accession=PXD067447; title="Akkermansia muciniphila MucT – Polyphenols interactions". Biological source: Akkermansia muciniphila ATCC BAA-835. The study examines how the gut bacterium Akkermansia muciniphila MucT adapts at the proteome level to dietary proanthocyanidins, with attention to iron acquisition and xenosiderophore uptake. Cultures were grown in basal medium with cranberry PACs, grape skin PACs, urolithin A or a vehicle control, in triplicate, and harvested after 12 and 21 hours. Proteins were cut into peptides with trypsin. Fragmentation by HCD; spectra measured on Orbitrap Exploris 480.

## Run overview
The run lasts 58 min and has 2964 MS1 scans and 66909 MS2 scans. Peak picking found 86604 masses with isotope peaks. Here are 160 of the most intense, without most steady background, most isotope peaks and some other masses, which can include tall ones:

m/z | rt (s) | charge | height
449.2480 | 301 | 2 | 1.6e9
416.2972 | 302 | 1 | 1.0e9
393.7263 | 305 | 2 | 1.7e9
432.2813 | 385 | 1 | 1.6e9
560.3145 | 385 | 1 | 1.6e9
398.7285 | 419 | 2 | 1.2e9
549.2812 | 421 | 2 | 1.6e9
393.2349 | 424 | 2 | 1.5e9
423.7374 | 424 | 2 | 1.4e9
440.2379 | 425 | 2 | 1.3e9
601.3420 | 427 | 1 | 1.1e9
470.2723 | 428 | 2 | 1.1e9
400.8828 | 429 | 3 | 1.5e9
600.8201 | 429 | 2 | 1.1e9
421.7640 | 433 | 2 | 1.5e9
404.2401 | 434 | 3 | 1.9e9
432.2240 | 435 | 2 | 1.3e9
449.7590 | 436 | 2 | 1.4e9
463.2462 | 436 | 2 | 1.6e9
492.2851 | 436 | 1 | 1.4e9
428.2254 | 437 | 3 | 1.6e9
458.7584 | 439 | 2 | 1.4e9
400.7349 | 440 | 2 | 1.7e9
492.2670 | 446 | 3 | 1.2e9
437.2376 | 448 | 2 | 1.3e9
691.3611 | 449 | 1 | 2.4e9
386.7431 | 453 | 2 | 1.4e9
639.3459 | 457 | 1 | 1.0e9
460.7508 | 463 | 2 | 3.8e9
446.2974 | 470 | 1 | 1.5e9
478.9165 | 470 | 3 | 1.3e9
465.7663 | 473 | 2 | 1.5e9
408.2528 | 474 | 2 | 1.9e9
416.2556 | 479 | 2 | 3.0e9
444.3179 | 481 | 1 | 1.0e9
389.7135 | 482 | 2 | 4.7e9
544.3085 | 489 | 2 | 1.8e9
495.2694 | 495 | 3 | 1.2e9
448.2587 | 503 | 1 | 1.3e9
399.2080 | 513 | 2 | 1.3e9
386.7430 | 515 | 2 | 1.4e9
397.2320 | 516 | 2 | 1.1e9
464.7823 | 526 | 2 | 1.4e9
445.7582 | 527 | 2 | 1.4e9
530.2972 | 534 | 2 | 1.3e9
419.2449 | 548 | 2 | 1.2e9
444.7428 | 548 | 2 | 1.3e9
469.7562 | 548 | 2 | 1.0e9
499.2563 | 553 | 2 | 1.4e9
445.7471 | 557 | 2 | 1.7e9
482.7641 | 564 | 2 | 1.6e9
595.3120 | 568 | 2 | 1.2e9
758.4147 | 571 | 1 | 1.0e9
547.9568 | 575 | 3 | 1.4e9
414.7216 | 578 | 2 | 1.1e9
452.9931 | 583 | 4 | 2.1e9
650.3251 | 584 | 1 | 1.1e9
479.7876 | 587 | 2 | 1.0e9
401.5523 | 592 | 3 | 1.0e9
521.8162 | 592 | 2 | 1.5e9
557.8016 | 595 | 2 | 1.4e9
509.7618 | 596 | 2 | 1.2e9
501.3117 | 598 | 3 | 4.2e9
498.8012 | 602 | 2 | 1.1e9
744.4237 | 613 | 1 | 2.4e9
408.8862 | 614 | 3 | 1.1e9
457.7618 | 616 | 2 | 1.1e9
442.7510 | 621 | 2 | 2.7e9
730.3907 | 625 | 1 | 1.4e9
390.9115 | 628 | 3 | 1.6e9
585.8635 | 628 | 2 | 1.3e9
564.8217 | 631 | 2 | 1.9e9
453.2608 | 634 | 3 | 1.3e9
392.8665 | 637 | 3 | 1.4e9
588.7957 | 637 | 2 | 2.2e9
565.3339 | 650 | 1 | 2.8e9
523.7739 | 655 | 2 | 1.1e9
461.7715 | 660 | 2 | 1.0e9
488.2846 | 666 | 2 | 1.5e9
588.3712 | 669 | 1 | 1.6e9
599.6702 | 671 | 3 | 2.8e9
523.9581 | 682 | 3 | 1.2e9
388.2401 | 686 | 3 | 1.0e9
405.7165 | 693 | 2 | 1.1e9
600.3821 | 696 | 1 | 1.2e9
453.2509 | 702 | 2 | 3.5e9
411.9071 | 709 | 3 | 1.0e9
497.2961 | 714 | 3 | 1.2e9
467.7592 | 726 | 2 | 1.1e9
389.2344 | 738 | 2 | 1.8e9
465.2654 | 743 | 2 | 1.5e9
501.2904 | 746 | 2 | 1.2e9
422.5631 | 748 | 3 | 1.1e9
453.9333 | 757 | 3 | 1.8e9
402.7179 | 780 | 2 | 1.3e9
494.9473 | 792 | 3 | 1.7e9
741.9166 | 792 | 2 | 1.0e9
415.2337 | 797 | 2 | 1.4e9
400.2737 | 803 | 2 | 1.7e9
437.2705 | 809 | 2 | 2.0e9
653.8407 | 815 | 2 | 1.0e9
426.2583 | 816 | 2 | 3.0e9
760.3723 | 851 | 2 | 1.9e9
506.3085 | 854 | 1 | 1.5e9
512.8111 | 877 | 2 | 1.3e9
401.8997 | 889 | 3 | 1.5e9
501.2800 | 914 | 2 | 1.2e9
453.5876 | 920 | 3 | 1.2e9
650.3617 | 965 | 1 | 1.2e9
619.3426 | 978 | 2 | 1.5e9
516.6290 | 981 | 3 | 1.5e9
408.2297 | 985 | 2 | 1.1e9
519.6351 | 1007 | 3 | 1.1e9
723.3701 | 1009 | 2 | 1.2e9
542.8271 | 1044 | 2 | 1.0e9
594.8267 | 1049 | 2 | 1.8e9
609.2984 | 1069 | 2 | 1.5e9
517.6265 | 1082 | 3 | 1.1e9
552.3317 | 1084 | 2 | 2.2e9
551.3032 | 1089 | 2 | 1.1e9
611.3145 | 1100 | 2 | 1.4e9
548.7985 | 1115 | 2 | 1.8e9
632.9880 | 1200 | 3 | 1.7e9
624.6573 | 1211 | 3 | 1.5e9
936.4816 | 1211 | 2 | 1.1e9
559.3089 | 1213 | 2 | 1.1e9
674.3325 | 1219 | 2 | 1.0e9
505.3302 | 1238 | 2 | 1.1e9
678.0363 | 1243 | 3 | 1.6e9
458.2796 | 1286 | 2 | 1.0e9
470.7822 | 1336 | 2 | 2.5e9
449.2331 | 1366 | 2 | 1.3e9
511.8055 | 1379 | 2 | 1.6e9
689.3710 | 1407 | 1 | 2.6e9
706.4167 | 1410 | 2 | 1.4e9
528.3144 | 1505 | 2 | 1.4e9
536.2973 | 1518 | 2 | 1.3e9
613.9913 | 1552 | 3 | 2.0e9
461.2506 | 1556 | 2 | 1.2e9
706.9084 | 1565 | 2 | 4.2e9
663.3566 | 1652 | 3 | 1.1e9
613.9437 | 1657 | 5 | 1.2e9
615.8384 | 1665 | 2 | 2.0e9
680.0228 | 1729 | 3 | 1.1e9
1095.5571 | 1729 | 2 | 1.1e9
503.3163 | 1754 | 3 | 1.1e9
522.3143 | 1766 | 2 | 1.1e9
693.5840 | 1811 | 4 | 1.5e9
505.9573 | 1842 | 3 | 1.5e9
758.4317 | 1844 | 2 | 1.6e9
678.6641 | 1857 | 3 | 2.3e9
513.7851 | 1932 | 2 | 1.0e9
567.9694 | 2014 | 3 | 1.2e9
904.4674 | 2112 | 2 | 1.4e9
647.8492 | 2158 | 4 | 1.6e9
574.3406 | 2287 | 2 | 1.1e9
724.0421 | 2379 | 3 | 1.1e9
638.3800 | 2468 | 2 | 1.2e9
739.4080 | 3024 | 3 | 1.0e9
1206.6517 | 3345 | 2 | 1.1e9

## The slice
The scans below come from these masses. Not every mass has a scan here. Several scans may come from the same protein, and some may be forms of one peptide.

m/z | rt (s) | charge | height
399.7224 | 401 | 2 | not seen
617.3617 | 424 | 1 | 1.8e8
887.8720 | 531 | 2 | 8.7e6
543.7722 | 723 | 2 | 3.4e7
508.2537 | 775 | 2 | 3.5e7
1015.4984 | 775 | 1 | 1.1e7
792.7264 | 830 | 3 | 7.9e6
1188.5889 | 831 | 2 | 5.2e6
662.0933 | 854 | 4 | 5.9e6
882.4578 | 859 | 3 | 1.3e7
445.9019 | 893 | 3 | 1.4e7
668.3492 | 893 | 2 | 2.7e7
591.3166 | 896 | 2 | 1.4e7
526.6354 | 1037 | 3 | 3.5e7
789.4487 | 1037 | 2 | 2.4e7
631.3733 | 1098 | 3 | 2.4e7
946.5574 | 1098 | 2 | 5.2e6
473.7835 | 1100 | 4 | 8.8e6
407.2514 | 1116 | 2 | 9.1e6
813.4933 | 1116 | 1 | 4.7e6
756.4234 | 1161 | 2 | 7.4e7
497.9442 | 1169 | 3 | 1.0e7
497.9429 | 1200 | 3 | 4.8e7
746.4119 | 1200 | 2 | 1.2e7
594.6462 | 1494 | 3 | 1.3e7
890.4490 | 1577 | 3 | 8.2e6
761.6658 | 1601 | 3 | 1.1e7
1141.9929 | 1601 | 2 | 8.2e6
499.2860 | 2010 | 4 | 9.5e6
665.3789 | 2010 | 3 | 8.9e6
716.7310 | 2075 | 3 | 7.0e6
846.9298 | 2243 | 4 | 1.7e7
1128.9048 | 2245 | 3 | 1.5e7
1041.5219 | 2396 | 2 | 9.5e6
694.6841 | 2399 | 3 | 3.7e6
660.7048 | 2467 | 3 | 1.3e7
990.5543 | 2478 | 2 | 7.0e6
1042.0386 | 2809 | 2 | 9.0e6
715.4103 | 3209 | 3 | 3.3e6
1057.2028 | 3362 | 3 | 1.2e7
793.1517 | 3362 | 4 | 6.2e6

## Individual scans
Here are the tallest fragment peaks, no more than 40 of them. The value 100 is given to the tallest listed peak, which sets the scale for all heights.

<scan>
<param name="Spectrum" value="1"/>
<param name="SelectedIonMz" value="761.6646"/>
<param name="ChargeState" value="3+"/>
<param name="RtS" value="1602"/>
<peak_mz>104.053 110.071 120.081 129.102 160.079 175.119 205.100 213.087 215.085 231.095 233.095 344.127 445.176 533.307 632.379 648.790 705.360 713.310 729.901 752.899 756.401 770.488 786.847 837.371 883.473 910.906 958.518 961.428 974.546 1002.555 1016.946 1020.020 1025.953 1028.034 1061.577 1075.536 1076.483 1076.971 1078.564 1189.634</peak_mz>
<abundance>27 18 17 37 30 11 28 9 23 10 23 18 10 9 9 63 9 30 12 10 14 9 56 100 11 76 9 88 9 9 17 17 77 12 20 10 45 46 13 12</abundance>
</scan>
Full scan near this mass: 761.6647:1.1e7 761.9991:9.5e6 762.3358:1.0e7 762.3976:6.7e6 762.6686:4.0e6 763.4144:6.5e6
Fragment ions: y1 175.119; y12++ 648.790; y13++ 713.310; y14++ 786.847; y15++ 837.371; y16++ 910.906; y17++ 961.428; y18++ 1025.953; y19++ 1076.483; b2 233.095; y18-H2O++ 1016.946; b2-H2O 215.085; b3-H2O 344.127; b4-H2O 445.176; a2 205.100; int(TE-H2O) 213.087; int(TE) 231.095; imm(M) 104.053; imm(F) 120.081
What it could be:
1. MTETFTFEPNRECGGTYSGR - 0.90

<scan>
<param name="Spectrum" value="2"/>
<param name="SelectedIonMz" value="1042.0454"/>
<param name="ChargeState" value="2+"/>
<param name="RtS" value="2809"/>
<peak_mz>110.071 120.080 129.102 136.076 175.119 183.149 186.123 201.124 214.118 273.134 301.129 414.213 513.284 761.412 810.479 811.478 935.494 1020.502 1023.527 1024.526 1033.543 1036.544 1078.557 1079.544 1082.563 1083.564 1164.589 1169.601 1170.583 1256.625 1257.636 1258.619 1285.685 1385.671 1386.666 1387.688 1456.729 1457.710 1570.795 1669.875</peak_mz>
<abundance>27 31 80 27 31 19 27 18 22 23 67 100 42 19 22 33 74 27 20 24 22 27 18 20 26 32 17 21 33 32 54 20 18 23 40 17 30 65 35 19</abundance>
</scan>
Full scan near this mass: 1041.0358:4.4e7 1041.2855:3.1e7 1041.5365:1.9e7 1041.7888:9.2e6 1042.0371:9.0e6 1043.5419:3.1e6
Fragment ions: y1 175.119; y9 935.494; y10 1082.563; y11 1169.601; y12 1256.625; y13 1385.671; b2 301.129; b3 414.213; b4 513.284; a2 273.134; imm(F) 120.080; imm(Y) 136.076; y10 13C 1083.564; y12 13C 1257.636; y13 13C 1386.666
What it could be:
1. NWIVIAESSFPAYTGTGIR via the M+1 peak - 0.99

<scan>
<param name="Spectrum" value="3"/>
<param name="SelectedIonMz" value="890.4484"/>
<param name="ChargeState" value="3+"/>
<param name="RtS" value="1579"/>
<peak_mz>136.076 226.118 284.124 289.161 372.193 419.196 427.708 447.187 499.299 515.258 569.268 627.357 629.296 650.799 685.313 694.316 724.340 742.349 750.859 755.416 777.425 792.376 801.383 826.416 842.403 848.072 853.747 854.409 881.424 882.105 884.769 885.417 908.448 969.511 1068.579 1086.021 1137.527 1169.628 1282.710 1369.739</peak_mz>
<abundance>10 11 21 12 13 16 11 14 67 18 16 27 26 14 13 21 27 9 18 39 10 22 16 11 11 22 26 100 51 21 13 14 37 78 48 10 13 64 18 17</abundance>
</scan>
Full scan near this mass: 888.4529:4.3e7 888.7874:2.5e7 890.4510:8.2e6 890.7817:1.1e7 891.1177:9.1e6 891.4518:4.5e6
Fragment ions: y3 289.161; y5 499.299; y6 627.357; y7 755.416; y9 969.511; y10 1068.579; y11 1169.628; y12 1282.710; y13 1369.739; b4 515.258; b5 629.296; b7 854.409; b7++ 427.708; b10 1137.527; b10++ 569.268; b11++ 650.799; b12++ 694.316; b13++ 750.859; b14++ 801.383; b19++ 1086.021; b7-NH3++ 419.196; b12-H2O++ 685.313; b13-NH3++ 742.349; b14-H2O++ 792.376; b15-NH3++ 842.403; a7 826.416; precursor-NH3+++ 884.769; int(PQ) 226.118; int(PGE) 284.124; int(PGEY) 447.187; imm(Y) 136.076
What it could be:
1. RKDDNPQPGEYSLTVDVQQPLGGR - 0.99

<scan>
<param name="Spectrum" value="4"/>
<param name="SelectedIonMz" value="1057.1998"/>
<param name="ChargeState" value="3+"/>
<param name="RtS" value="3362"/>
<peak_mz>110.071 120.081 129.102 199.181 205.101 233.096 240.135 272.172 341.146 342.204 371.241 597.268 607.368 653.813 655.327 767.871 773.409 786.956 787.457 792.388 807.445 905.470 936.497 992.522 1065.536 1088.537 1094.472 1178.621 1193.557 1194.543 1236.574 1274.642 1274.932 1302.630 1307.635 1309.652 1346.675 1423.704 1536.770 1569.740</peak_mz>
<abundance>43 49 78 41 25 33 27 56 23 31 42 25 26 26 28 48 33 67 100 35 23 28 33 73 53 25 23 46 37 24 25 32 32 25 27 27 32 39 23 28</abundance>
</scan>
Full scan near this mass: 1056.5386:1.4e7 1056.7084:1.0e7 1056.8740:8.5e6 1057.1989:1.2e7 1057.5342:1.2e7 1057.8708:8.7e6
Fragment ions: y2 272.172; y3 371.241; y5 607.368; y7 807.445; y8 936.497; y9 1065.536; y10 1178.621; y11 1309.652; y11++ 655.327; y12 1423.704; y13 1536.770; b2 233.096; b10 1094.472; b11 1193.557; b11++ 597.268; b12++ 653.813; b14++ 767.871; a2 205.101; int(EVL) 342.204; imm(H) 110.071
What it could be:
1. TMVSDKTSDEVLLDVLNMLEEEAHVVPR - 0.99

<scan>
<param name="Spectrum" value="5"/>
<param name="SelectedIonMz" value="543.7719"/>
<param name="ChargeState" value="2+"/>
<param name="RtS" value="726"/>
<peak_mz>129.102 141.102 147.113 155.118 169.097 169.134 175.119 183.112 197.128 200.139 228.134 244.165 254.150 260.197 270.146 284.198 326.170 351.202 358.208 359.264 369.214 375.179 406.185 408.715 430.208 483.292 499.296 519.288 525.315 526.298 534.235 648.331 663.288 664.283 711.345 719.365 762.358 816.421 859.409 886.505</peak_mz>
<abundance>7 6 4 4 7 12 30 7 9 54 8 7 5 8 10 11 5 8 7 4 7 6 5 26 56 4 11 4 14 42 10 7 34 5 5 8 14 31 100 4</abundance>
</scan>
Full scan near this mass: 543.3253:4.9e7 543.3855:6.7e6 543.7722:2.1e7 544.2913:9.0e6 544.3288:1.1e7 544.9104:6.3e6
Fragment ions: y1 175.119; y3 406.185; y5 663.288; y6 762.358; y7 859.409; y7++ 430.208; b2 228.134; a2 200.139; int(PV-CO) 169.134; int(PV) 197.128; int(PVE) 326.170
What it could be:
1. NIPVEQGC[+71.0371]R - 0.75

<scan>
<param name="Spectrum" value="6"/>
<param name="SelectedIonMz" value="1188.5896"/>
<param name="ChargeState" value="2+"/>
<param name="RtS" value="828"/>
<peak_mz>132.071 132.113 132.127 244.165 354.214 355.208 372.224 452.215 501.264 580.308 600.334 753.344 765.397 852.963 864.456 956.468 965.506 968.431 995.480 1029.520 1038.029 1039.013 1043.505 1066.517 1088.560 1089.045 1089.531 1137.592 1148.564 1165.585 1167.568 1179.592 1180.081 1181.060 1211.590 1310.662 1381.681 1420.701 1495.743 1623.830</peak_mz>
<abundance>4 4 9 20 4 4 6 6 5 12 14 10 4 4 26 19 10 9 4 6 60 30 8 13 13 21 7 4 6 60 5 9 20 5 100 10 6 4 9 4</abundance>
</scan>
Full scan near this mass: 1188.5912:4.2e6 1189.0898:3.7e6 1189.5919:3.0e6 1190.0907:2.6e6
Fragment ions: y2 244.165; y3 372.224; y4 501.264; y5 600.334; y9 956.468; y10 1043.505; y12 1211.590; y13 1310.662; y14 1381.681; y15 1495.743; y16 1623.830; y20++ 1038.029; y21++ 1088.560; b7 753.344; b9 995.480; b10 1066.517; b11 1165.585; b14 1420.701; y3-H2O 354.214; y20-NH3++ 1029.520; b11-NH3 1148.564; a11 1137.592; precursor-H2O++ 1179.592; precursor-NH3++ 1180.081; int(PPEQ) 452.215; int(PPEQK) 580.308
What it could be:
1. AETPPEQKNAVPASPSGDVEQPK - 0.99

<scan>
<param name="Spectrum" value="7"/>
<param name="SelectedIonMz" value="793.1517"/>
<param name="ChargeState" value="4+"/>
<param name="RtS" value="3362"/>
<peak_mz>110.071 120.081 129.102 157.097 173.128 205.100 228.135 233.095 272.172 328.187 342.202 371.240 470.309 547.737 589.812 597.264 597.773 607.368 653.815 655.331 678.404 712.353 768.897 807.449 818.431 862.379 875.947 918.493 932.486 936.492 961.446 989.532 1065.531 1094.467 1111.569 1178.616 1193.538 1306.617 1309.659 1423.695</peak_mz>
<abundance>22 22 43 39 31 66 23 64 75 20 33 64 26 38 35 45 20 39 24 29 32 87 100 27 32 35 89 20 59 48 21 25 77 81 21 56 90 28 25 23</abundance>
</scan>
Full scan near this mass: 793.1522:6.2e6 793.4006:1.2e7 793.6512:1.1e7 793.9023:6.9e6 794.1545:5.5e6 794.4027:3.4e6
The same neutral mass as scan 4, at another charge and at about the same time. Shared peaks include scan 4's y5, y7, y8, y9, y10, y11, y11++ and y12.
Fragment ions: y2 272.172; y3 371.240; y4 470.309; y5 607.368; y6 678.404; y7 807.449; y8 936.492; y9 1065.531; y10 1178.616; y10++ 589.812; y11 1309.659; y11++ 655.331; y12 1423.695; y12++ 712.353; y13++ 768.897; y14++ 818.431; y15++ 875.947; y16++ 932.486; b2 233.095; b10 1094.467; b10++ 547.737; b11 1193.538; b12 1306.617; b12++ 653.815; a2 205.100; int(LN) 228.135; int(LDV) 328.187; int(EVL) 342.202; imm(H) 110.071
What it could be:
1. TMVSDKTSDEVLLDVLNMLEEEAHVVPR - 0.99

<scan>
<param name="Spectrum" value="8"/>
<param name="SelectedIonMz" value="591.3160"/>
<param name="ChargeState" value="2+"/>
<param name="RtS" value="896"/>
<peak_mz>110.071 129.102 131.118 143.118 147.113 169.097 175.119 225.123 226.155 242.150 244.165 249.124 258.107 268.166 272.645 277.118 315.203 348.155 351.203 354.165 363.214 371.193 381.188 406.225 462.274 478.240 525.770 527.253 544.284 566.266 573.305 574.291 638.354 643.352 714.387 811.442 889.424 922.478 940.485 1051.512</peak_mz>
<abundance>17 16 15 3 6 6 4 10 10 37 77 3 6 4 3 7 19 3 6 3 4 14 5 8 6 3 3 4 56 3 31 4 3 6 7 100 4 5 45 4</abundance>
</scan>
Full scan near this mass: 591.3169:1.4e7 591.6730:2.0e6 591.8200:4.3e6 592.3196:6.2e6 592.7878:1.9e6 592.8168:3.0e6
Fragment ions: y1 175.119; y5 544.284; y5++ 272.645; y6 643.352; y7 714.387; y8 811.442; y8++ 406.225; y9 940.485; b2 242.150; b3 371.193; b6 638.354; y5-NH3 527.253; y9-H2O 922.478; y10-NH3 1051.512; y10-H2O++ 525.770; b2-NH3 225.123; b3-NH3 354.165; int(PA) 169.097; int(QE) 258.107; int(PAV) 268.166
What it could be:
1. LQEPAVPQSGR - 0.99

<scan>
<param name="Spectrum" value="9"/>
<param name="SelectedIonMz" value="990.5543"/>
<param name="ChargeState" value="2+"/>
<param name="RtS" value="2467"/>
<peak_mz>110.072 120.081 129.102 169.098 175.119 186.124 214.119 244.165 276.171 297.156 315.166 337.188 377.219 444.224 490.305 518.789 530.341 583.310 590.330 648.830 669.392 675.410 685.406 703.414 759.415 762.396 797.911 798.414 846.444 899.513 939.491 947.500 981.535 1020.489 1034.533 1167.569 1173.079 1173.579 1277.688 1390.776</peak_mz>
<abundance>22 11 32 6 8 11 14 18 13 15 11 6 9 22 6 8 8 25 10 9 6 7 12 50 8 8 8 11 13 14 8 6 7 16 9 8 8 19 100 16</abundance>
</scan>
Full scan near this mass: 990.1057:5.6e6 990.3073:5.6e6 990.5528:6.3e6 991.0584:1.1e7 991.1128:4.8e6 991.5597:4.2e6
Fragment ions: y2 244.165; y9 939.491; y12 1277.688; y13 1390.776; b2 214.119; b3 315.166; b5 590.330; b6 703.414; y1-H2O 129.102; b3-H2O 297.156; b4-H2O 444.224; b6-H2O 685.406; a2 186.124; int(FK) 276.171; int(TFK) 377.219; int(TFKI) 490.305; imm(F) 120.081
What it could be:
1. NVTFKIPQLGSYALGFPK - 0.90

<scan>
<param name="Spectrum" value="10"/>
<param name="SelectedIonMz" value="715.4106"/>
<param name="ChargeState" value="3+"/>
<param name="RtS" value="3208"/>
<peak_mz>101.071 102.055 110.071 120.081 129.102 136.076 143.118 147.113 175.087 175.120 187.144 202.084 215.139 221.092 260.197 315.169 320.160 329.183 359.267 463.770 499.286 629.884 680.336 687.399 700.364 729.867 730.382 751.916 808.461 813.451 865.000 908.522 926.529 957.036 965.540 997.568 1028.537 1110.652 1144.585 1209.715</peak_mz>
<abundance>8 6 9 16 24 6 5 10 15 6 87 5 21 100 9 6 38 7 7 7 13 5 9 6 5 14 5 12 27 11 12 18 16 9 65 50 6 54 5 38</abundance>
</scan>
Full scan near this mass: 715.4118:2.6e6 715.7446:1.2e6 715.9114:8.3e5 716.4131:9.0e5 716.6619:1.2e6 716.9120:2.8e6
Fragment ions: y1 147.113; y2 260.197; y3 359.267; y11++ 629.884; y12++ 687.399; y13++ 751.916; y14++ 808.461; y15++ 865.000; y16++ 908.522; y17++ 965.540; b2 215.139; b3 329.183; b10 1028.537; b13++ 730.382; y1-H2O 129.102; y17-NH3++ 957.036; a2 187.144; int(NS) 202.084; int(INS) 315.169; imm(Q) 101.071; imm(E) 102.055; imm(F) 120.081
What it could be:
1. TINSLIEDAARQFNVLVIK - 0.99

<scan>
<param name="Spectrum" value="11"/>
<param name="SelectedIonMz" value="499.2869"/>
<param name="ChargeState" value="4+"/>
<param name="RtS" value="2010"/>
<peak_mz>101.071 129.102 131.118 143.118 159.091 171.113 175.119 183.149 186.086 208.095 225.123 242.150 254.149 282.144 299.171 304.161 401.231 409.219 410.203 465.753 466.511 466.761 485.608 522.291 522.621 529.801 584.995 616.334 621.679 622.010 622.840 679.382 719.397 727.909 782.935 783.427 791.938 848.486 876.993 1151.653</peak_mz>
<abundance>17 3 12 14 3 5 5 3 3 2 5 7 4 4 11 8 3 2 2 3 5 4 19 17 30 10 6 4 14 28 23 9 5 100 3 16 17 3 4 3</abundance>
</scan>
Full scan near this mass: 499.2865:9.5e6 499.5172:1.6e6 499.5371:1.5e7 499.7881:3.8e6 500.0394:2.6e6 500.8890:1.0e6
Fragment ions: y1 175.119; y2 304.161; y6++ 401.231; y7++ 465.753; y8++ 529.801; y9++ 622.840; y10++ 679.382; y11++ 727.909; y11+++ 485.608; y12++ 791.938; y13++ 848.486; y14++ 876.993; y14+++ 584.995; b2 242.150; b3 299.171; y11-NH3++ 719.397; y12-H2O++ 782.935; y12-NH3++ 783.427; b2-NH3 225.123; b3-NH3 282.144; int(GI-CO) 143.118; int(GI) 171.113; int(QG) 186.086; imm(Q) 101.071; imm(W) 159.091
What it could be:
1. IQGIQPLWKEVLREER - 0.99

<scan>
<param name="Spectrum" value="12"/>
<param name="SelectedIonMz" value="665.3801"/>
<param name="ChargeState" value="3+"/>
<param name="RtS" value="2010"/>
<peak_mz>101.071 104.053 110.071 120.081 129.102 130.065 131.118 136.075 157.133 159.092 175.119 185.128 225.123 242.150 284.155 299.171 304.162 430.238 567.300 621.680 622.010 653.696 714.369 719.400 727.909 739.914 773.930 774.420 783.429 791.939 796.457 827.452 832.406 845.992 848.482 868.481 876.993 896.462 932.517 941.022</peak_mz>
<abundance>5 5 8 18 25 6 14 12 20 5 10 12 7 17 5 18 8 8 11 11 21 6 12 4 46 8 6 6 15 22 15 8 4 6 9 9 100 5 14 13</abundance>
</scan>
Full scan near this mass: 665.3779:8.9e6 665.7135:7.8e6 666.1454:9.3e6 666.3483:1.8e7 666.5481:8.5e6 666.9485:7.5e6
The same neutral mass as scan 11, at another charge and at about the same time. Recurring here: scan 11's b2, b3, y1, y2, y11++, y12++, y13++ and y14++.
Fragment ions: y1 175.119; y2 304.162; y11++ 727.909; y12++ 791.939; y13++ 848.482; y14++ 876.993; y15++ 941.022; b2 242.150; b3 299.171; b14++ 845.992; y11-NH3++ 719.400; y12-NH3++ 783.429; y14-NH3++ 868.481; y15-NH3++ 932.517; b2-NH3 225.123; imm(Q) 101.071; imm(W) 159.092
What it could be:
1. IQGIQPLWKEVLREER - 0.90
Probable second peptide in the scan: ALASMGVKFPEGSFIKYNSGNSTLLFHGTPR, 5+, precursor 666.15. Ions: b2 185.128; y4 430.238; y5 567.300; y6 714.369; y7 827.452

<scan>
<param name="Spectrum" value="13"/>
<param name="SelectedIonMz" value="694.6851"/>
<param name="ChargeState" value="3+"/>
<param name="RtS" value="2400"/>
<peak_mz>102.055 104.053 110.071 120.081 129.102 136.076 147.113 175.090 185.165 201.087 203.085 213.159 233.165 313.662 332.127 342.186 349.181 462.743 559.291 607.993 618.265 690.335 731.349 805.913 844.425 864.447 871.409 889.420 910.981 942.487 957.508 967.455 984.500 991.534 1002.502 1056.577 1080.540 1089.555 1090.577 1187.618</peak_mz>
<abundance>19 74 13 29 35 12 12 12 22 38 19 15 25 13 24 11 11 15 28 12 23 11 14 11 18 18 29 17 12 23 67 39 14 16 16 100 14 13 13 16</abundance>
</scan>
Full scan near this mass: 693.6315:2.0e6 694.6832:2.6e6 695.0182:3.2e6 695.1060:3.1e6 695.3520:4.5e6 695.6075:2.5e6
Fragment ions: y1 147.113; y8 864.447; y9 967.455; y10 1080.540; b5 618.265; b6 731.349; b8 889.420; b9 1002.502; y1-H2O 129.102; y15-NH3++ 805.913; b8-H2O 871.409; b9-H2O 984.500; imm(E) 102.055; imm(H) 110.071; imm(Y) 136.076
What it could be:
1. HGPYYIASLICGGPELYTK - 0.90

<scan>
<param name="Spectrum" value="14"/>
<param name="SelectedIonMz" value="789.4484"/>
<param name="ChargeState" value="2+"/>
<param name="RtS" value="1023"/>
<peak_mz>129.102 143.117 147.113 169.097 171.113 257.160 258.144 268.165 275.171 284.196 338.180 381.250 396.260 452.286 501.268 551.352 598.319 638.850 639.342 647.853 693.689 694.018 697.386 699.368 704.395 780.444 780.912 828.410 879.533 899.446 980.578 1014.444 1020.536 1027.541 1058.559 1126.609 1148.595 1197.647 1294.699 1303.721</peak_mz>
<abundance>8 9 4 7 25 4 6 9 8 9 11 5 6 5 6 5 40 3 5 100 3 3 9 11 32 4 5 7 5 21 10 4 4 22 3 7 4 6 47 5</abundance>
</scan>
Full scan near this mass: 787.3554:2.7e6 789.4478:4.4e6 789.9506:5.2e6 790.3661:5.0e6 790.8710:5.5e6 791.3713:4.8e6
Fragment ions: y1 147.113; y2 275.171; y4 501.268; y5 598.319; y6 699.368; y7 828.410; y8 899.446; y9 1027.541; y10 1126.609; y11 1197.647; y12 1294.699; y12++ 647.853; y13++ 704.395; b2 171.113; b3 284.196; b4 381.250; b5 452.286; b6 551.352; b9 879.533; b10 980.578; b13 1303.721; y1-H2O 129.102; y2-H2O 257.160; y2-NH3 258.144; y12-H2O++ 638.850; y12-NH3++ 639.342; a2 143.117; precursor-H2O++ 780.444; int(PA) 169.097; int(PAV) 268.165; int(PAVK) 396.260
What it could be:
1. AVLPAVKAETPPEQK - 0.99

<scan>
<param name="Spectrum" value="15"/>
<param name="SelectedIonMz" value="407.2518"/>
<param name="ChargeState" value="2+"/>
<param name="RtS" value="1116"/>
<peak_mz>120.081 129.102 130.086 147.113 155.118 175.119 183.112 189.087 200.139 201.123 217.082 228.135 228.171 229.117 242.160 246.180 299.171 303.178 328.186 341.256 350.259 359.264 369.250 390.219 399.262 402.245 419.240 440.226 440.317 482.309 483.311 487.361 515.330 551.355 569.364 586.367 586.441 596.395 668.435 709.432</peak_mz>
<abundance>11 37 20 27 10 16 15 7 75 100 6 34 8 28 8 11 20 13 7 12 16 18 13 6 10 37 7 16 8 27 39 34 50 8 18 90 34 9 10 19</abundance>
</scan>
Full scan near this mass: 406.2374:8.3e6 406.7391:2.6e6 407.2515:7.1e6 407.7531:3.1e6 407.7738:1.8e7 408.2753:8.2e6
Fragment ions: y1 175.119; y3 303.178; y4 402.245; y5 515.330; y6 586.367; b2 228.135; b3 299.171; a2 200.139
What it could be:
1. NLAIVGAR - 0.99
Probable second peptide in the scan: DLVKLVK, 2+, precursor 407.77. Ions: y1 147.113; b2 229.117; y2 246.180; b3 328.186; y3 359.264; y4 487.361; b5 569.364; b6 668.435

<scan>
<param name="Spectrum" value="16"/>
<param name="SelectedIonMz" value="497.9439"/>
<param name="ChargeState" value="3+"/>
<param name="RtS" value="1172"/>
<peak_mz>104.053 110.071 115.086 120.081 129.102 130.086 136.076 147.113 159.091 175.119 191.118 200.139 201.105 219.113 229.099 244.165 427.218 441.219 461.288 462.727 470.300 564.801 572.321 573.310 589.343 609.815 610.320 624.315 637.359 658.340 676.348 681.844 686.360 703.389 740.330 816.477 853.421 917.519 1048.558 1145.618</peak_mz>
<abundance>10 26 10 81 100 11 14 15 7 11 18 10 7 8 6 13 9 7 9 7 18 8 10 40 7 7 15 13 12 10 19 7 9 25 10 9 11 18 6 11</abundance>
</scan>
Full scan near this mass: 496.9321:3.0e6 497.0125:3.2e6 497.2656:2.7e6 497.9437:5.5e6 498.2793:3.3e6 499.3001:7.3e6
Fragment ions: y1 147.113; y3 461.288; y4 589.343; y5 703.389; y6 816.477; y7 917.519; y8 1048.558; y9 1145.618; y9++ 573.310; y10++ 637.359; b2 219.113; b6 676.348; y1-H2O 129.102; y1-NH3 130.086; y4-NH3 572.321; y5-NH3 686.360; y9-NH3++ 564.801; b2-H2O 201.105; b6-H2O 658.340; a2 191.118; int(AK) 200.139; int(PM) 229.099; imm(M) 104.053; imm(F) 120.081; imm(W) 159.091
What it could be:
1. FAKPMTLNQWKK - 0.99

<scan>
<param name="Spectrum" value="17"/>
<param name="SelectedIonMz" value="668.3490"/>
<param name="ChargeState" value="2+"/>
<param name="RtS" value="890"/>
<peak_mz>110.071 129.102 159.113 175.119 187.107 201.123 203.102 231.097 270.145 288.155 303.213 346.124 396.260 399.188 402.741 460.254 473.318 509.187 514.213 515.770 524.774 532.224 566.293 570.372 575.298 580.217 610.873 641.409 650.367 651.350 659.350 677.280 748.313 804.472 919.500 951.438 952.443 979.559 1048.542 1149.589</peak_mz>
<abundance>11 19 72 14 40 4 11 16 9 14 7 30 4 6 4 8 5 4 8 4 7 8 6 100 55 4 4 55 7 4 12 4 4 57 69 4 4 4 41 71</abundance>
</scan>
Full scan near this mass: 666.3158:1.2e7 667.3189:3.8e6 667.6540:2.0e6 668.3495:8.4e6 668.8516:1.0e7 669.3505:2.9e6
Fragment ions: y1 175.119; y2 303.213; y4 473.318; y5 570.372; y6 641.409; y7 804.472; y7++ 402.741; y8 919.500; y8++ 460.254; y9 1048.542; y9++ 524.774; y10 1149.589; y10++ 575.298; b2 187.107; b3 288.155; b5 532.224; y9-H2O++ 515.770; y10-H2O++ 566.293; b3-H2O 270.145; b4-H2O 399.188; b5-H2O 514.213; b6-H2O 677.280; b7-H2O 748.313; a2 159.113; int(VT) 201.123; int(TE-CO) 203.102; int(TE) 231.097; int(TED) 346.124; int(PGIK) 396.260; int(TEDY) 509.187
What it could be:
1. SVTEDYAPGIKR - 0.99

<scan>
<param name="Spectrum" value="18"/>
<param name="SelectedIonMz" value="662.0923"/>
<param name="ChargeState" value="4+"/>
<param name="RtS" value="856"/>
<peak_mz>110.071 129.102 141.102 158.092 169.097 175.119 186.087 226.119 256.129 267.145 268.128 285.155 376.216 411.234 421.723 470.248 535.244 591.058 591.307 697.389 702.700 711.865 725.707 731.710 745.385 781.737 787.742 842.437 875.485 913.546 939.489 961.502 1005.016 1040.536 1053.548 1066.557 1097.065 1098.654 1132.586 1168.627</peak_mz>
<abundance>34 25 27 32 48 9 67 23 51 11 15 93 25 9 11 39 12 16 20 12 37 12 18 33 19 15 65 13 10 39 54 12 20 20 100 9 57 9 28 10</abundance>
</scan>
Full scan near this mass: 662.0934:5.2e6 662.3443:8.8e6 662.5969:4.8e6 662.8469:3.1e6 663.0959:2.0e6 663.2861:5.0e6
Fragment ions: y1 175.119; y5 535.244; y5++ 268.128; y7 745.385; y8 842.437; y8++ 421.723; y9 939.489; y9++ 470.248; y10 1040.536; y11 1168.627; y13++ 697.389; y16++ 875.485; y18++ 961.502; y19++ 1005.016; y20++ 1053.548; y20+++ 702.700; y21++ 1097.065; y21+++ 731.710; y22++ 1132.586; y23+++ 787.742; y23++++ 591.058; b2 186.087; b3 285.155; b3-H2O 267.145; a2 158.092; int(PA-CO) 141.102; int(PA) 169.097; int(QP) 226.119; int(PAS) 256.129; y23++++ 13C 591.307
What it could be:
1. NAVPASPSGDVEQPKKTPPPISSGER - 0.99

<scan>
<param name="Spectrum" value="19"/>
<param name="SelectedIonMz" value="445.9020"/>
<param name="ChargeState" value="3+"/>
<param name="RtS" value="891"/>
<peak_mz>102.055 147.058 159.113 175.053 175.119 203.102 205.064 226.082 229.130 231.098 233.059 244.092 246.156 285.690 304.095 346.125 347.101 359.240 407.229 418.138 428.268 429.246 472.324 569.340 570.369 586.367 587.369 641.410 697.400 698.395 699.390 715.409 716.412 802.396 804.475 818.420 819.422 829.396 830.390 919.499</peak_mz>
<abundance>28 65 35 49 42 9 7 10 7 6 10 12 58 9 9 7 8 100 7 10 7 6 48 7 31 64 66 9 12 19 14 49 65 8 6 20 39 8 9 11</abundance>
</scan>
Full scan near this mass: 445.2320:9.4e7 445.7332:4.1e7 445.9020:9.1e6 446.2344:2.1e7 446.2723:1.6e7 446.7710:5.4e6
Same neutral mass as scan 17, at another charge and at about the same time. Recurring here: scan 17's y1, y5, y6, y7 and y8.
Fragment ions: y1 175.119; y5 570.369; y5++ 285.690; y6 641.410; y7 804.475; y8 919.499; a2 159.113; imm(E) 102.055
What it could be:
1. SVTEDYAPGIKR - 0.90
Probable second peptide in the scan: ACENIIAR, 2+, precursor 445.23. Ions: b2 175.053; y2 246.156; b3 304.095; y3 359.240; b4 418.138; y4 472.324; y5 586.367; y6 715.409; y7 818.420

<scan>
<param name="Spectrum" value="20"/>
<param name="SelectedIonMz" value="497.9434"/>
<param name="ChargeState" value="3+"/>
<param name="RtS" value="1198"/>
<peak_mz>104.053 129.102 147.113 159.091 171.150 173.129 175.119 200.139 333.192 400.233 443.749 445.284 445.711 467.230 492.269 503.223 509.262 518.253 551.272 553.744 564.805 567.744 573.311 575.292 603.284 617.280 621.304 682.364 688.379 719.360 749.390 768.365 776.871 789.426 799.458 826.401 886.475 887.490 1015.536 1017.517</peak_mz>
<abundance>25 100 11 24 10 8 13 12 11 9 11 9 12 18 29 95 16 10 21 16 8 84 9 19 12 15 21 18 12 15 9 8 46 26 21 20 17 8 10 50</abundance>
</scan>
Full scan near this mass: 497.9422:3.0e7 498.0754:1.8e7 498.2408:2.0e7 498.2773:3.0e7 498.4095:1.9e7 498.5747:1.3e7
Fragment ions: y1 147.113; y2 333.192; y4 575.292; y5 688.379; y6 789.426; y8 1017.517; y8++ 509.262; y9++ 573.311; y11++ 682.364; y1-H2O 129.102; precursor-NH3+++ 492.269; imm(M) 104.053; imm(W) 159.091
What it could be:
1. KFAKPMTLNQWK - 0.99

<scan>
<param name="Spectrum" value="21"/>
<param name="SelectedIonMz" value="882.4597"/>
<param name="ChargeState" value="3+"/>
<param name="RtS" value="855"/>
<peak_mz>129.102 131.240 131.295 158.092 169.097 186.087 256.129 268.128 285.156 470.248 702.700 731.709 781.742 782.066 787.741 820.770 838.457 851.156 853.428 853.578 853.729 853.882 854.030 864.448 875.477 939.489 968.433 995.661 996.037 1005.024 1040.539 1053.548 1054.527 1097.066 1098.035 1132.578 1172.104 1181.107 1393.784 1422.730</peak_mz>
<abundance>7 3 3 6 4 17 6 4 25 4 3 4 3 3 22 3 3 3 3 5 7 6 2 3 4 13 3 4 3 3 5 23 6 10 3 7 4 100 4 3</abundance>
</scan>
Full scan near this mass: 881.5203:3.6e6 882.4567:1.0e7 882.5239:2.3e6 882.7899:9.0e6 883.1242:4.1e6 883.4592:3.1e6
Same neutral mass as scan 18, in a different charge state and at about the same time. The peaks in common include scan 18's y9++, y10, y16++, y19++, y20++, y21++, y22++ and y23+++.
Fragment ions: y5++ 268.128; y9 939.489; y9++ 470.248; y10 1040.539; y13 1393.784; y16++ 875.477; y19++ 1005.024; y20++ 1053.548; y21++ 1097.066; y22++ 1132.578; y23++ 1181.107; y23+++ 787.741; b2 186.087; b3 285.156; y23-H2O++ 1172.104; a2 158.092; int(PA) 169.097; int(PAS) 256.129
What it could be:
1. NAVPASPSGDVEQPKKTPPPISSGER - 0.90

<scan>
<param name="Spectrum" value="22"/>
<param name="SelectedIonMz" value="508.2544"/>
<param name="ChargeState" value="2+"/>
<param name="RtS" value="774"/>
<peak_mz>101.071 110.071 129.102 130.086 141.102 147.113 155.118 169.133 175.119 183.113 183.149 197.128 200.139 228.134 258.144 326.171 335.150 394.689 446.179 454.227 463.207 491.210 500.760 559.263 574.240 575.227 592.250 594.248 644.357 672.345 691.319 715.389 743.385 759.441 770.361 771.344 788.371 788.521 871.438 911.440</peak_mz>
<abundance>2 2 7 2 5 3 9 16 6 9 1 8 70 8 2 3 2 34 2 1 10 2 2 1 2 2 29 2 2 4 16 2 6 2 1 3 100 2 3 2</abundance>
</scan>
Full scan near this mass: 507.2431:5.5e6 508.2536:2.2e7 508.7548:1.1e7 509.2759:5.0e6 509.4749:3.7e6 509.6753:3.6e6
Fragment ions: y1 175.119; y3 335.150; y4 463.207; y5 592.250; y6 691.319; y7 788.371; y7++ 394.689; b2 228.134; y4-NH3 446.179; y5-H2O 574.240; y5-NH3 575.227; y7-H2O 770.361; y7-NH3 771.344; a2 200.139; int(PV-CO) 169.133; int(PV) 197.128; int(PVE) 326.171; int(PVEQ) 454.227; imm(Q) 101.071
What it could be:
1. NIPVEQGCR - 0.99

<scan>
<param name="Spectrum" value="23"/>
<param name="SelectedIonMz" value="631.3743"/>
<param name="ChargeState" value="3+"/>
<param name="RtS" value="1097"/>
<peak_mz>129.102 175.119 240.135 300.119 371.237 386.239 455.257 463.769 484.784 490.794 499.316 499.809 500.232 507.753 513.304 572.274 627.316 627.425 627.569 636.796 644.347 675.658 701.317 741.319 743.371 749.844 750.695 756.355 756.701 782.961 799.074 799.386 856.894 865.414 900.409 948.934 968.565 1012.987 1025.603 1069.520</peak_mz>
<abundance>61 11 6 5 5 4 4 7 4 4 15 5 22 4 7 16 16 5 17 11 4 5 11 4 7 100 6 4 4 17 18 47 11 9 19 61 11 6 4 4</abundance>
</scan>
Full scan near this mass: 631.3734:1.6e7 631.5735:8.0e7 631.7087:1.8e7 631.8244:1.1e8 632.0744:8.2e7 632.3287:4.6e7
Fragment ions: y1 175.119; y6 644.347; y9 968.565; y9++ 484.784; y15++ 782.961; y6-NH3 627.316
What it could be:
1. AQKPVSLSIPVKGGQQVR - 0.60

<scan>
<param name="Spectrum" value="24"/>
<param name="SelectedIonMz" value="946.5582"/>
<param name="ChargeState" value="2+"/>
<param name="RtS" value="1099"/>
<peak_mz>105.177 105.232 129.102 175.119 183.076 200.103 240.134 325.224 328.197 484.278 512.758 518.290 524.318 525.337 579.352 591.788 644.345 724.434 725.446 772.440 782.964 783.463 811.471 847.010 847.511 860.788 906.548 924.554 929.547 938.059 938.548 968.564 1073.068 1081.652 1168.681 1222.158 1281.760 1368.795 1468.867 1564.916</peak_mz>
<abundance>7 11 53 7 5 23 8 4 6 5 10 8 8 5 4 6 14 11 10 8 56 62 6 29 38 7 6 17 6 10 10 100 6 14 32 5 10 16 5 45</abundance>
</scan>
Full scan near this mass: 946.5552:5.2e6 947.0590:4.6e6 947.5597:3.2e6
Fragment ions: y1 175.119; y6 644.345; y7 772.440; y9 968.564; y10 1081.652; y11 1168.681; y12 1281.760; y13 1368.795; y15 1564.916; y15++ 782.964; y16++ 847.010; b2 200.103; b3 328.197; b5 524.318; b7 724.434; b8 811.471; b9 924.554; b2-NH3 183.076; b9-H2O 906.548; int(KPV) 325.224; int(PVSLS) 484.278; y15++ 13C 783.463; y16++ 13C 847.511
What it could be:
1. AQKPVSLSIPVKGGQQVR - 0.99

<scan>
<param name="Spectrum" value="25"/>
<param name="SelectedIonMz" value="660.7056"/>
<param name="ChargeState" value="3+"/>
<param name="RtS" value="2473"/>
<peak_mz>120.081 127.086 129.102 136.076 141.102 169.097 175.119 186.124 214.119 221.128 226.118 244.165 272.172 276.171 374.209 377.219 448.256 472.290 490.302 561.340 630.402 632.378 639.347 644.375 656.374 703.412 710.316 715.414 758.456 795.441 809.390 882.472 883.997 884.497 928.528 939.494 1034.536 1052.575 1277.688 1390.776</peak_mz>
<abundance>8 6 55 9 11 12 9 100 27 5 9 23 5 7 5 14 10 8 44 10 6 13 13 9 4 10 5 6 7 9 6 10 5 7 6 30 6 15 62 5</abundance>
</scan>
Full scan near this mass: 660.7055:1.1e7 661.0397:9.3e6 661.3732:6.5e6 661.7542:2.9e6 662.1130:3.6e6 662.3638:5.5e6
The same neutral mass as scan 9, in a different charge state and at about the same time. The peaks in common include that scan's b2, b6, y2, y9, y12 and y13.
Fragment ions: y2 244.165; y4 448.256; y5 561.340; y6 632.378; y7 795.441; y8 882.472; y9 939.494; y10 1052.575; y12 1277.688; y12++ 639.347; y13 1390.776; y16++ 883.997; b2 214.119; b6 703.412; b8 928.528; y1-H2O 129.102; y3-NH3 374.209; a2 186.124; int(PQ) 226.118; int(FK) 276.171; int(TFK) 377.219; int(TFKI) 490.302; imm(F) 120.081; imm(Y) 136.076; y16++ 13C 884.497
What it could be:
1. NVTFKIPQLGSYALGFPK - 0.99

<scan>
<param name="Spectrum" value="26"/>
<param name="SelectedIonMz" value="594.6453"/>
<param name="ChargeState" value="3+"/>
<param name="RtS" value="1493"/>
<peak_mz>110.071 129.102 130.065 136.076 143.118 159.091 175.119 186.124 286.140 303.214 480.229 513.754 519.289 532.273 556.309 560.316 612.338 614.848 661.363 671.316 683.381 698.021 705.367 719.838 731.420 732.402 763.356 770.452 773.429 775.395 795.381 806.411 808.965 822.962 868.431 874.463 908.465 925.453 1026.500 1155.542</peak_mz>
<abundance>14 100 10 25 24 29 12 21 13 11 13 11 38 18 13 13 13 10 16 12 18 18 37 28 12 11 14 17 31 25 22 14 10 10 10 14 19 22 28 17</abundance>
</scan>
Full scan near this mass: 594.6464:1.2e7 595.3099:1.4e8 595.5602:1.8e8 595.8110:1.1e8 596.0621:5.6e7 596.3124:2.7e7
Fragment ions: y6 532.273; y8 775.395; y9 874.463; y13++ 614.848; y14++ 683.381; y16++ 806.411; b3 286.140; b8 795.381; b9 908.465; y1-H2O 129.102; y2-H2O 186.124; a2 143.118; imm(H) 110.071
What it could be:
1. GLDMHAGLLVDKAEGAGK - 0.99
Probable second peptide in the scan: TGKPVEKLSPWETGYWSEKR, 4+, precursor 595.31. Ions: y1 175.119; y2 303.214; y4 519.289; b6 612.338; y5 705.367; y6 868.431; y7 925.453; y8 1026.500; y9 1155.542

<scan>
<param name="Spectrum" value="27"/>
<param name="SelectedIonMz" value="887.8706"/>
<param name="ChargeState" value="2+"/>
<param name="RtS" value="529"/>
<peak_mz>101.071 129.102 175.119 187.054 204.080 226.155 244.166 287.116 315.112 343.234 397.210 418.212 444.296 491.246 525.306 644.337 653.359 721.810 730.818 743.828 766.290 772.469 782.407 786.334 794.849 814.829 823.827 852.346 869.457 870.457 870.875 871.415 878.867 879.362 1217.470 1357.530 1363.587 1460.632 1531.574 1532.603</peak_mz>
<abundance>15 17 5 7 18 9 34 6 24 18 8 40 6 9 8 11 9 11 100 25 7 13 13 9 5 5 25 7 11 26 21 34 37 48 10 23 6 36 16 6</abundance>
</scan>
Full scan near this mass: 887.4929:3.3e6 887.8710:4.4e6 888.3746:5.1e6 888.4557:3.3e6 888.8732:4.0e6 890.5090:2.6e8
Fragment ions: none
What it could be: no reliable match

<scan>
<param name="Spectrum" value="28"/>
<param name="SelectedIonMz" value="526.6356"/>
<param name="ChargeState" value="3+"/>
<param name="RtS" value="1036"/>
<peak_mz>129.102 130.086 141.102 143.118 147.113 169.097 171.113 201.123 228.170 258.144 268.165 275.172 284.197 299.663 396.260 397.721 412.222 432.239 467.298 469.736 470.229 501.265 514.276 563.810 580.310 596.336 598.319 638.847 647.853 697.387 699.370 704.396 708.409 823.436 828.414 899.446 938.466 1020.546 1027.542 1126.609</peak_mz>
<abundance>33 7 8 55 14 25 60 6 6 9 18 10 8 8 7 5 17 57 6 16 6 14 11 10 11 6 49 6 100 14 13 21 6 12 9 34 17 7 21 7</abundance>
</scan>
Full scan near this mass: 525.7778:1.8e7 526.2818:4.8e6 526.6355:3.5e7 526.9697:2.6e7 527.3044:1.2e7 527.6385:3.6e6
The same neutral mass as scan 14, in a different charge state and at about the same time. Shared peaks include scan 14's y5, y6, y7, y8, y9, y10, y12++ and y13++.
Fragment ions: y1 147.113; y2 275.172; y4 501.265; y5 598.319; y5++ 299.663; y6 699.370; y7 828.414; y8 899.446; y9 1027.542; y9++ 514.276; y10 1126.609; y10++ 563.810; y12++ 647.853; y12+++ 432.239; y13++ 704.396; b2 171.113; b3 284.197; y1-H2O 129.102; y1-NH3 130.086; y2-NH3 258.144; y5-H2O 580.310; y12-H2O++ 638.847; a2 143.118; int(PA-CO) 141.102; int(PA) 169.097; int(VK) 228.170; int(PAV) 268.165; int(PAVK) 396.260; int(PAVKA) 467.298; int(PAVKAE) 596.336
What it could be:
1. AVLPAVKAETPPEQK - 0.99

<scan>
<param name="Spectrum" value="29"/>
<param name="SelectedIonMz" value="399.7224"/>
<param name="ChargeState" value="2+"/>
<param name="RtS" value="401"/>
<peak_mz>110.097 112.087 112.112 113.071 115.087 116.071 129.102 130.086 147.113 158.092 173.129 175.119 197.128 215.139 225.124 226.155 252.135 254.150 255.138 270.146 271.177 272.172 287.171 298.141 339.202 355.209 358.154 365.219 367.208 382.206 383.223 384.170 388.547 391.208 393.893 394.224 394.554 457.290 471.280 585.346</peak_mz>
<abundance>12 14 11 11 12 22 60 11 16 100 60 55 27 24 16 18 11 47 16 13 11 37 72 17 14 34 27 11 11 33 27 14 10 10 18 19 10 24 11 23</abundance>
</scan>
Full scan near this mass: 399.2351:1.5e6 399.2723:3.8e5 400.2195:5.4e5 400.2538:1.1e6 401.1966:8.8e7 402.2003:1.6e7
Fragment ions: none
What it could be: unknown

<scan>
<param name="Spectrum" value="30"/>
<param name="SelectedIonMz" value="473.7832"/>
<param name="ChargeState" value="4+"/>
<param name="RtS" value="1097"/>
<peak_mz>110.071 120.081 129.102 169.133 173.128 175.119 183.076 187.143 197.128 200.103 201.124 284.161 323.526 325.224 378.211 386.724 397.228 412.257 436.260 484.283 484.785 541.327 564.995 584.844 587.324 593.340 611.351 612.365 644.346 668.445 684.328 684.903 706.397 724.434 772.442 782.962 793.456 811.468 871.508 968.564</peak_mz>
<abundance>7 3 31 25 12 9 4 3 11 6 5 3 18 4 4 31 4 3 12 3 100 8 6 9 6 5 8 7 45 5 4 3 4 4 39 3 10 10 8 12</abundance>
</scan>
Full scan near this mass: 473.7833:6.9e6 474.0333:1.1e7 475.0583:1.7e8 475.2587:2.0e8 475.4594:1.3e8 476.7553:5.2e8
The same neutral mass as scan 24, at another charge and at about the same time. Shared peaks include that scan's b2, b7, b8, y1, y6, y7, y9 and y15++.
Fragment ions: y1 175.119; y5 587.324; y6 644.346; y7 772.442; y7++ 386.724; y8 871.508; y8++ 436.260; y9 968.564; y9++ 484.785; y9+++ 323.526; y10++ 541.327; y11++ 584.844; y13++ 684.903; y15++ 782.962; b2 200.103; b6 611.351; b7 724.434; b8 811.468; y7-NH3++ 378.211; b2-NH3 183.076; b6-H2O 593.340; b8-H2O 793.456; b8-H2O++ 397.228; int(PV-CO) 169.133; int(SL-CO) 173.128; int(PV) 197.128; int(SL) 201.124; int(PVS) 284.161; int(KPV) 325.224; int(KPVS) 412.257
What it could be:
1. AQKPVSLSIPVKGGQQVR - 0.99

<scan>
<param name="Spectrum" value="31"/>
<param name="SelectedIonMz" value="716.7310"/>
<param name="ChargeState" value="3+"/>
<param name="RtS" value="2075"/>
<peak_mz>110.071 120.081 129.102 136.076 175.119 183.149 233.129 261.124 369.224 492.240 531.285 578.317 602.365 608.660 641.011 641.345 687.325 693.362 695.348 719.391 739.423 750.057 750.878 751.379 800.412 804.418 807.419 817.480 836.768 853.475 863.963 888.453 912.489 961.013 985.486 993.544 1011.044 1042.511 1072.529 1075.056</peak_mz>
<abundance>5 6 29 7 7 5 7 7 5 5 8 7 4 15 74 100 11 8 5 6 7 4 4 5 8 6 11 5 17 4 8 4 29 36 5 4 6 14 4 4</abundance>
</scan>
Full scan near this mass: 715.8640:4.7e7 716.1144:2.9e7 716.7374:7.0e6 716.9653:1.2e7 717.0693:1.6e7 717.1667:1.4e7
Fragment ions: y1 175.119; y7 912.489; y9++ 578.317; y11++ 693.362; y12++ 750.878; y13++ 807.419; y14++ 863.963; y15+++ 608.660; y16++ 961.013; y16+++ 641.011; imm(F) 120.081; imm(Y) 136.076; y16+++ 13C 641.345; y12++ 13C 751.379
What it could be:
1. KVPPIIDTESRFLNTYVR - 0.90

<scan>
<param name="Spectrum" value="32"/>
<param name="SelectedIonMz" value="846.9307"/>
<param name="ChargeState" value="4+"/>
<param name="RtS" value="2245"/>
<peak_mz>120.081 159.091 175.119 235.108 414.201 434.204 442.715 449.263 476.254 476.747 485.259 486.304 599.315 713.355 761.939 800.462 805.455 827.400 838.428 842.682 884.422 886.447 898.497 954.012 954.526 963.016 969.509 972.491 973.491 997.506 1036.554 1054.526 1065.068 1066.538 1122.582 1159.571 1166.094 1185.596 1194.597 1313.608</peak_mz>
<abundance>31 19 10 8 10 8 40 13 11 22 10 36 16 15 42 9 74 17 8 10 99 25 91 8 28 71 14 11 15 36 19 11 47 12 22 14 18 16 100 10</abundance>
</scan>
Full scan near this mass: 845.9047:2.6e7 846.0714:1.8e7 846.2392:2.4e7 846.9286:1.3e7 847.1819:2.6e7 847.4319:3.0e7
Fragment ions: y1 175.119; y4 486.304; y8 800.462; y9++ 449.263; y15++ 761.939; y16++ 805.455; y17++ 898.497; y18++ 963.016; y19++ 1036.554; y20++ 1065.068; y21++ 1122.582; y22++ 1166.094; y23++ 1194.597; b5 599.315; b7 713.355; b8 827.400; b8++ 414.201; b9 884.422; b9++ 442.715; b10 997.506; b11 1054.526; b14 1313.608; y18-H2O++ 954.012; y23-H2O++ 1185.596; b9-NH3++ 434.204; a10 969.509; imm(F) 120.081; imm(W) 159.091
What it could be:
1. LRVDDGGNGIGSDGFEWSGLRLEGPGGTVPLTR - 0.99

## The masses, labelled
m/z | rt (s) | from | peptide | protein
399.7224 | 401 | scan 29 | unlabelled | -
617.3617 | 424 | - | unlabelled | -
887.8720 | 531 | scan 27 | unlabelled | -
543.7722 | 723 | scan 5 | NIPVEQGC[+71.0371]R (uncertain) | PDZ domain-containing protein (B2UPN8), if the peptide is right
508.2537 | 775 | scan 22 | NIPVEQGCR | PDZ domain-containing protein (B2UPN8)
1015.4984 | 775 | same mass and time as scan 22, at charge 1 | NIPVEQGCR | PDZ domain-containing protein (B2UPN8)
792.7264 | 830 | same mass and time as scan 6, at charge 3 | AETPPEQKNAVPASPSGDVEQPK | PDZ domain-containing protein (B2UPN8)
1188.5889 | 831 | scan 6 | AETPPEQKNAVPASPSGDVEQPK | PDZ domain-containing protein (B2UPN8)
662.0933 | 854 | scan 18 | NAVPASPSGDVEQPKKTPPPISSGER | PDZ domain-containing protein (B2UPN8)
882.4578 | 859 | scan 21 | NAVPASPSGDVEQPKKTPPPISSGER | PDZ domain-containing protein (B2UPN8)
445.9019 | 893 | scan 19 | SVTEDYAPGIKR | D-ribose pyranase (B2UPT8)
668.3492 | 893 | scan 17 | SVTEDYAPGIKR | D-ribose pyranase (B2UPT8)
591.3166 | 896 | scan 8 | LQEPAVPQSGR | PDZ domain-containing protein (B2UPN8)
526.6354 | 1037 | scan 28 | AVLPAVKAETPPEQK | PDZ domain-containing protein (B2UPN8)
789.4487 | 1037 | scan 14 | AVLPAVKAETPPEQK | PDZ domain-containing protein (B2UPN8)
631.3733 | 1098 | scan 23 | AQKPVSLSIPVKGGQQVR (uncertain) | PDZ domain-containing protein (B2UPN8), if the peptide is right
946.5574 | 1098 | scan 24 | AQKPVSLSIPVKGGQQVR | PDZ domain-containing protein (B2UPN8)
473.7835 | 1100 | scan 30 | AQKPVSLSIPVKGGQQVR | PDZ domain-containing protein (B2UPN8)
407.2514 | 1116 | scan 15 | NLAIVGAR | D-ribose pyranase (B2UPT8)
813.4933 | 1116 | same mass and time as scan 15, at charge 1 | NLAIVGAR | D-ribose pyranase (B2UPT8)
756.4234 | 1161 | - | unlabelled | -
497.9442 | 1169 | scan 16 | FAKPMTLNQWKK | PDZ domain-containing protein (B2UPN8)
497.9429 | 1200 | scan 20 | KFAKPMTLNQWK | PDZ domain-containing protein (B2UPN8)
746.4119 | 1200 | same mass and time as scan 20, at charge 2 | KFAKPMTLNQWK | PDZ domain-containing protein (B2UPN8)
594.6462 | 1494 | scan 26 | GLDMHAGLLVDKAEGAGK | PDZ domain-containing protein (B2UPN8)
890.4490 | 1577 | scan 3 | RKDDNPQPGEYSLTVDVQQPLGGR | PDZ domain-containing protein (B2UPN8)
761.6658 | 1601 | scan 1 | MTETFTFEPNRECGGTYSGR | PDZ domain-containing protein (B2UPN8)
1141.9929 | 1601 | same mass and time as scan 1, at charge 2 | MTETFTFEPNRECGGTYSGR | PDZ domain-containing protein (B2UPN8)
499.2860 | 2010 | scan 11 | IQGIQPLWKEVLREER | PDZ domain-containing protein (B2UPN8)
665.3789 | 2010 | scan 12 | IQGIQPLWKEVLREER | PDZ domain-containing protein (B2UPN8)
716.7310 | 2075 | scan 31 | KVPPIIDTESRFLNTYVR | PDZ domain-containing protein (B2UPN8)
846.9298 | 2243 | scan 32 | LRVDDGGNGIGSDGFEWSGLRLEGPGGTVPLTR | PDZ domain-containing protein (B2UPN8)
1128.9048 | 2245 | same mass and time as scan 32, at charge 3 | LRVDDGGNGIGSDGFEWSGLRLEGPGGTVPLTR | PDZ domain-containing protein (B2UPN8)
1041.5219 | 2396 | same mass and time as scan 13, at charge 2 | HGPYYIASLICGGPELYTK | PDZ domain-containing protein (B2UPN8)
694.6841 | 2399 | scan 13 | HGPYYIASLICGGPELYTK | PDZ domain-containing protein (B2UPN8)
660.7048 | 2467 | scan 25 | NVTFKIPQLGSYALGFPK | PDZ domain-containing protein (B2UPN8)
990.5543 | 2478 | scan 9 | NVTFKIPQLGSYALGFPK | PDZ domain-containing protein (B2UPN8)
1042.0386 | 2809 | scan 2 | NWIVIAESSFPAYTGTGIR via the M+1 peak | D-ribose pyranase (B2UPT8)
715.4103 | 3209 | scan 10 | TINSLIEDAARQFNVLVIK | D-ribose pyranase (B2UPT8)
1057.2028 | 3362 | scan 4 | TMVSDKTSDEVLLDVLNMLEEEAHVVPR | D-ribose pyranase (B2UPT8)
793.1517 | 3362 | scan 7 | TMVSDKTSDEVLLDVLNMLEEEAHVVPR | D-ribose pyranase (B2UPT8)

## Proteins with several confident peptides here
- Scans 1, 3, 6, 8, 9, 11, 12, 13, 14, 16, 18, 20, 21, 22, 24, 25, 26, 28, 30, 31 and 32: 16 peptides of PDZ domain-containing protein (Amuc_2107, B2UPN8). These scans cover residues 187-197, 209-249, 331-343, 455-472, 486-552, 625-642, 821-859, 971-988, 1014-1022 and 1071-1094 of its 1458 residues. Scans 5 and 23 may belong here too.
- Scans 2, 4, 7, 10, 15, 17 and 19: 5 peptides of D-ribose pyranase (Amuc_2159, B2UPT8). These scans cover residues 34-88, 97-108 and 129-147 of its 266 residues.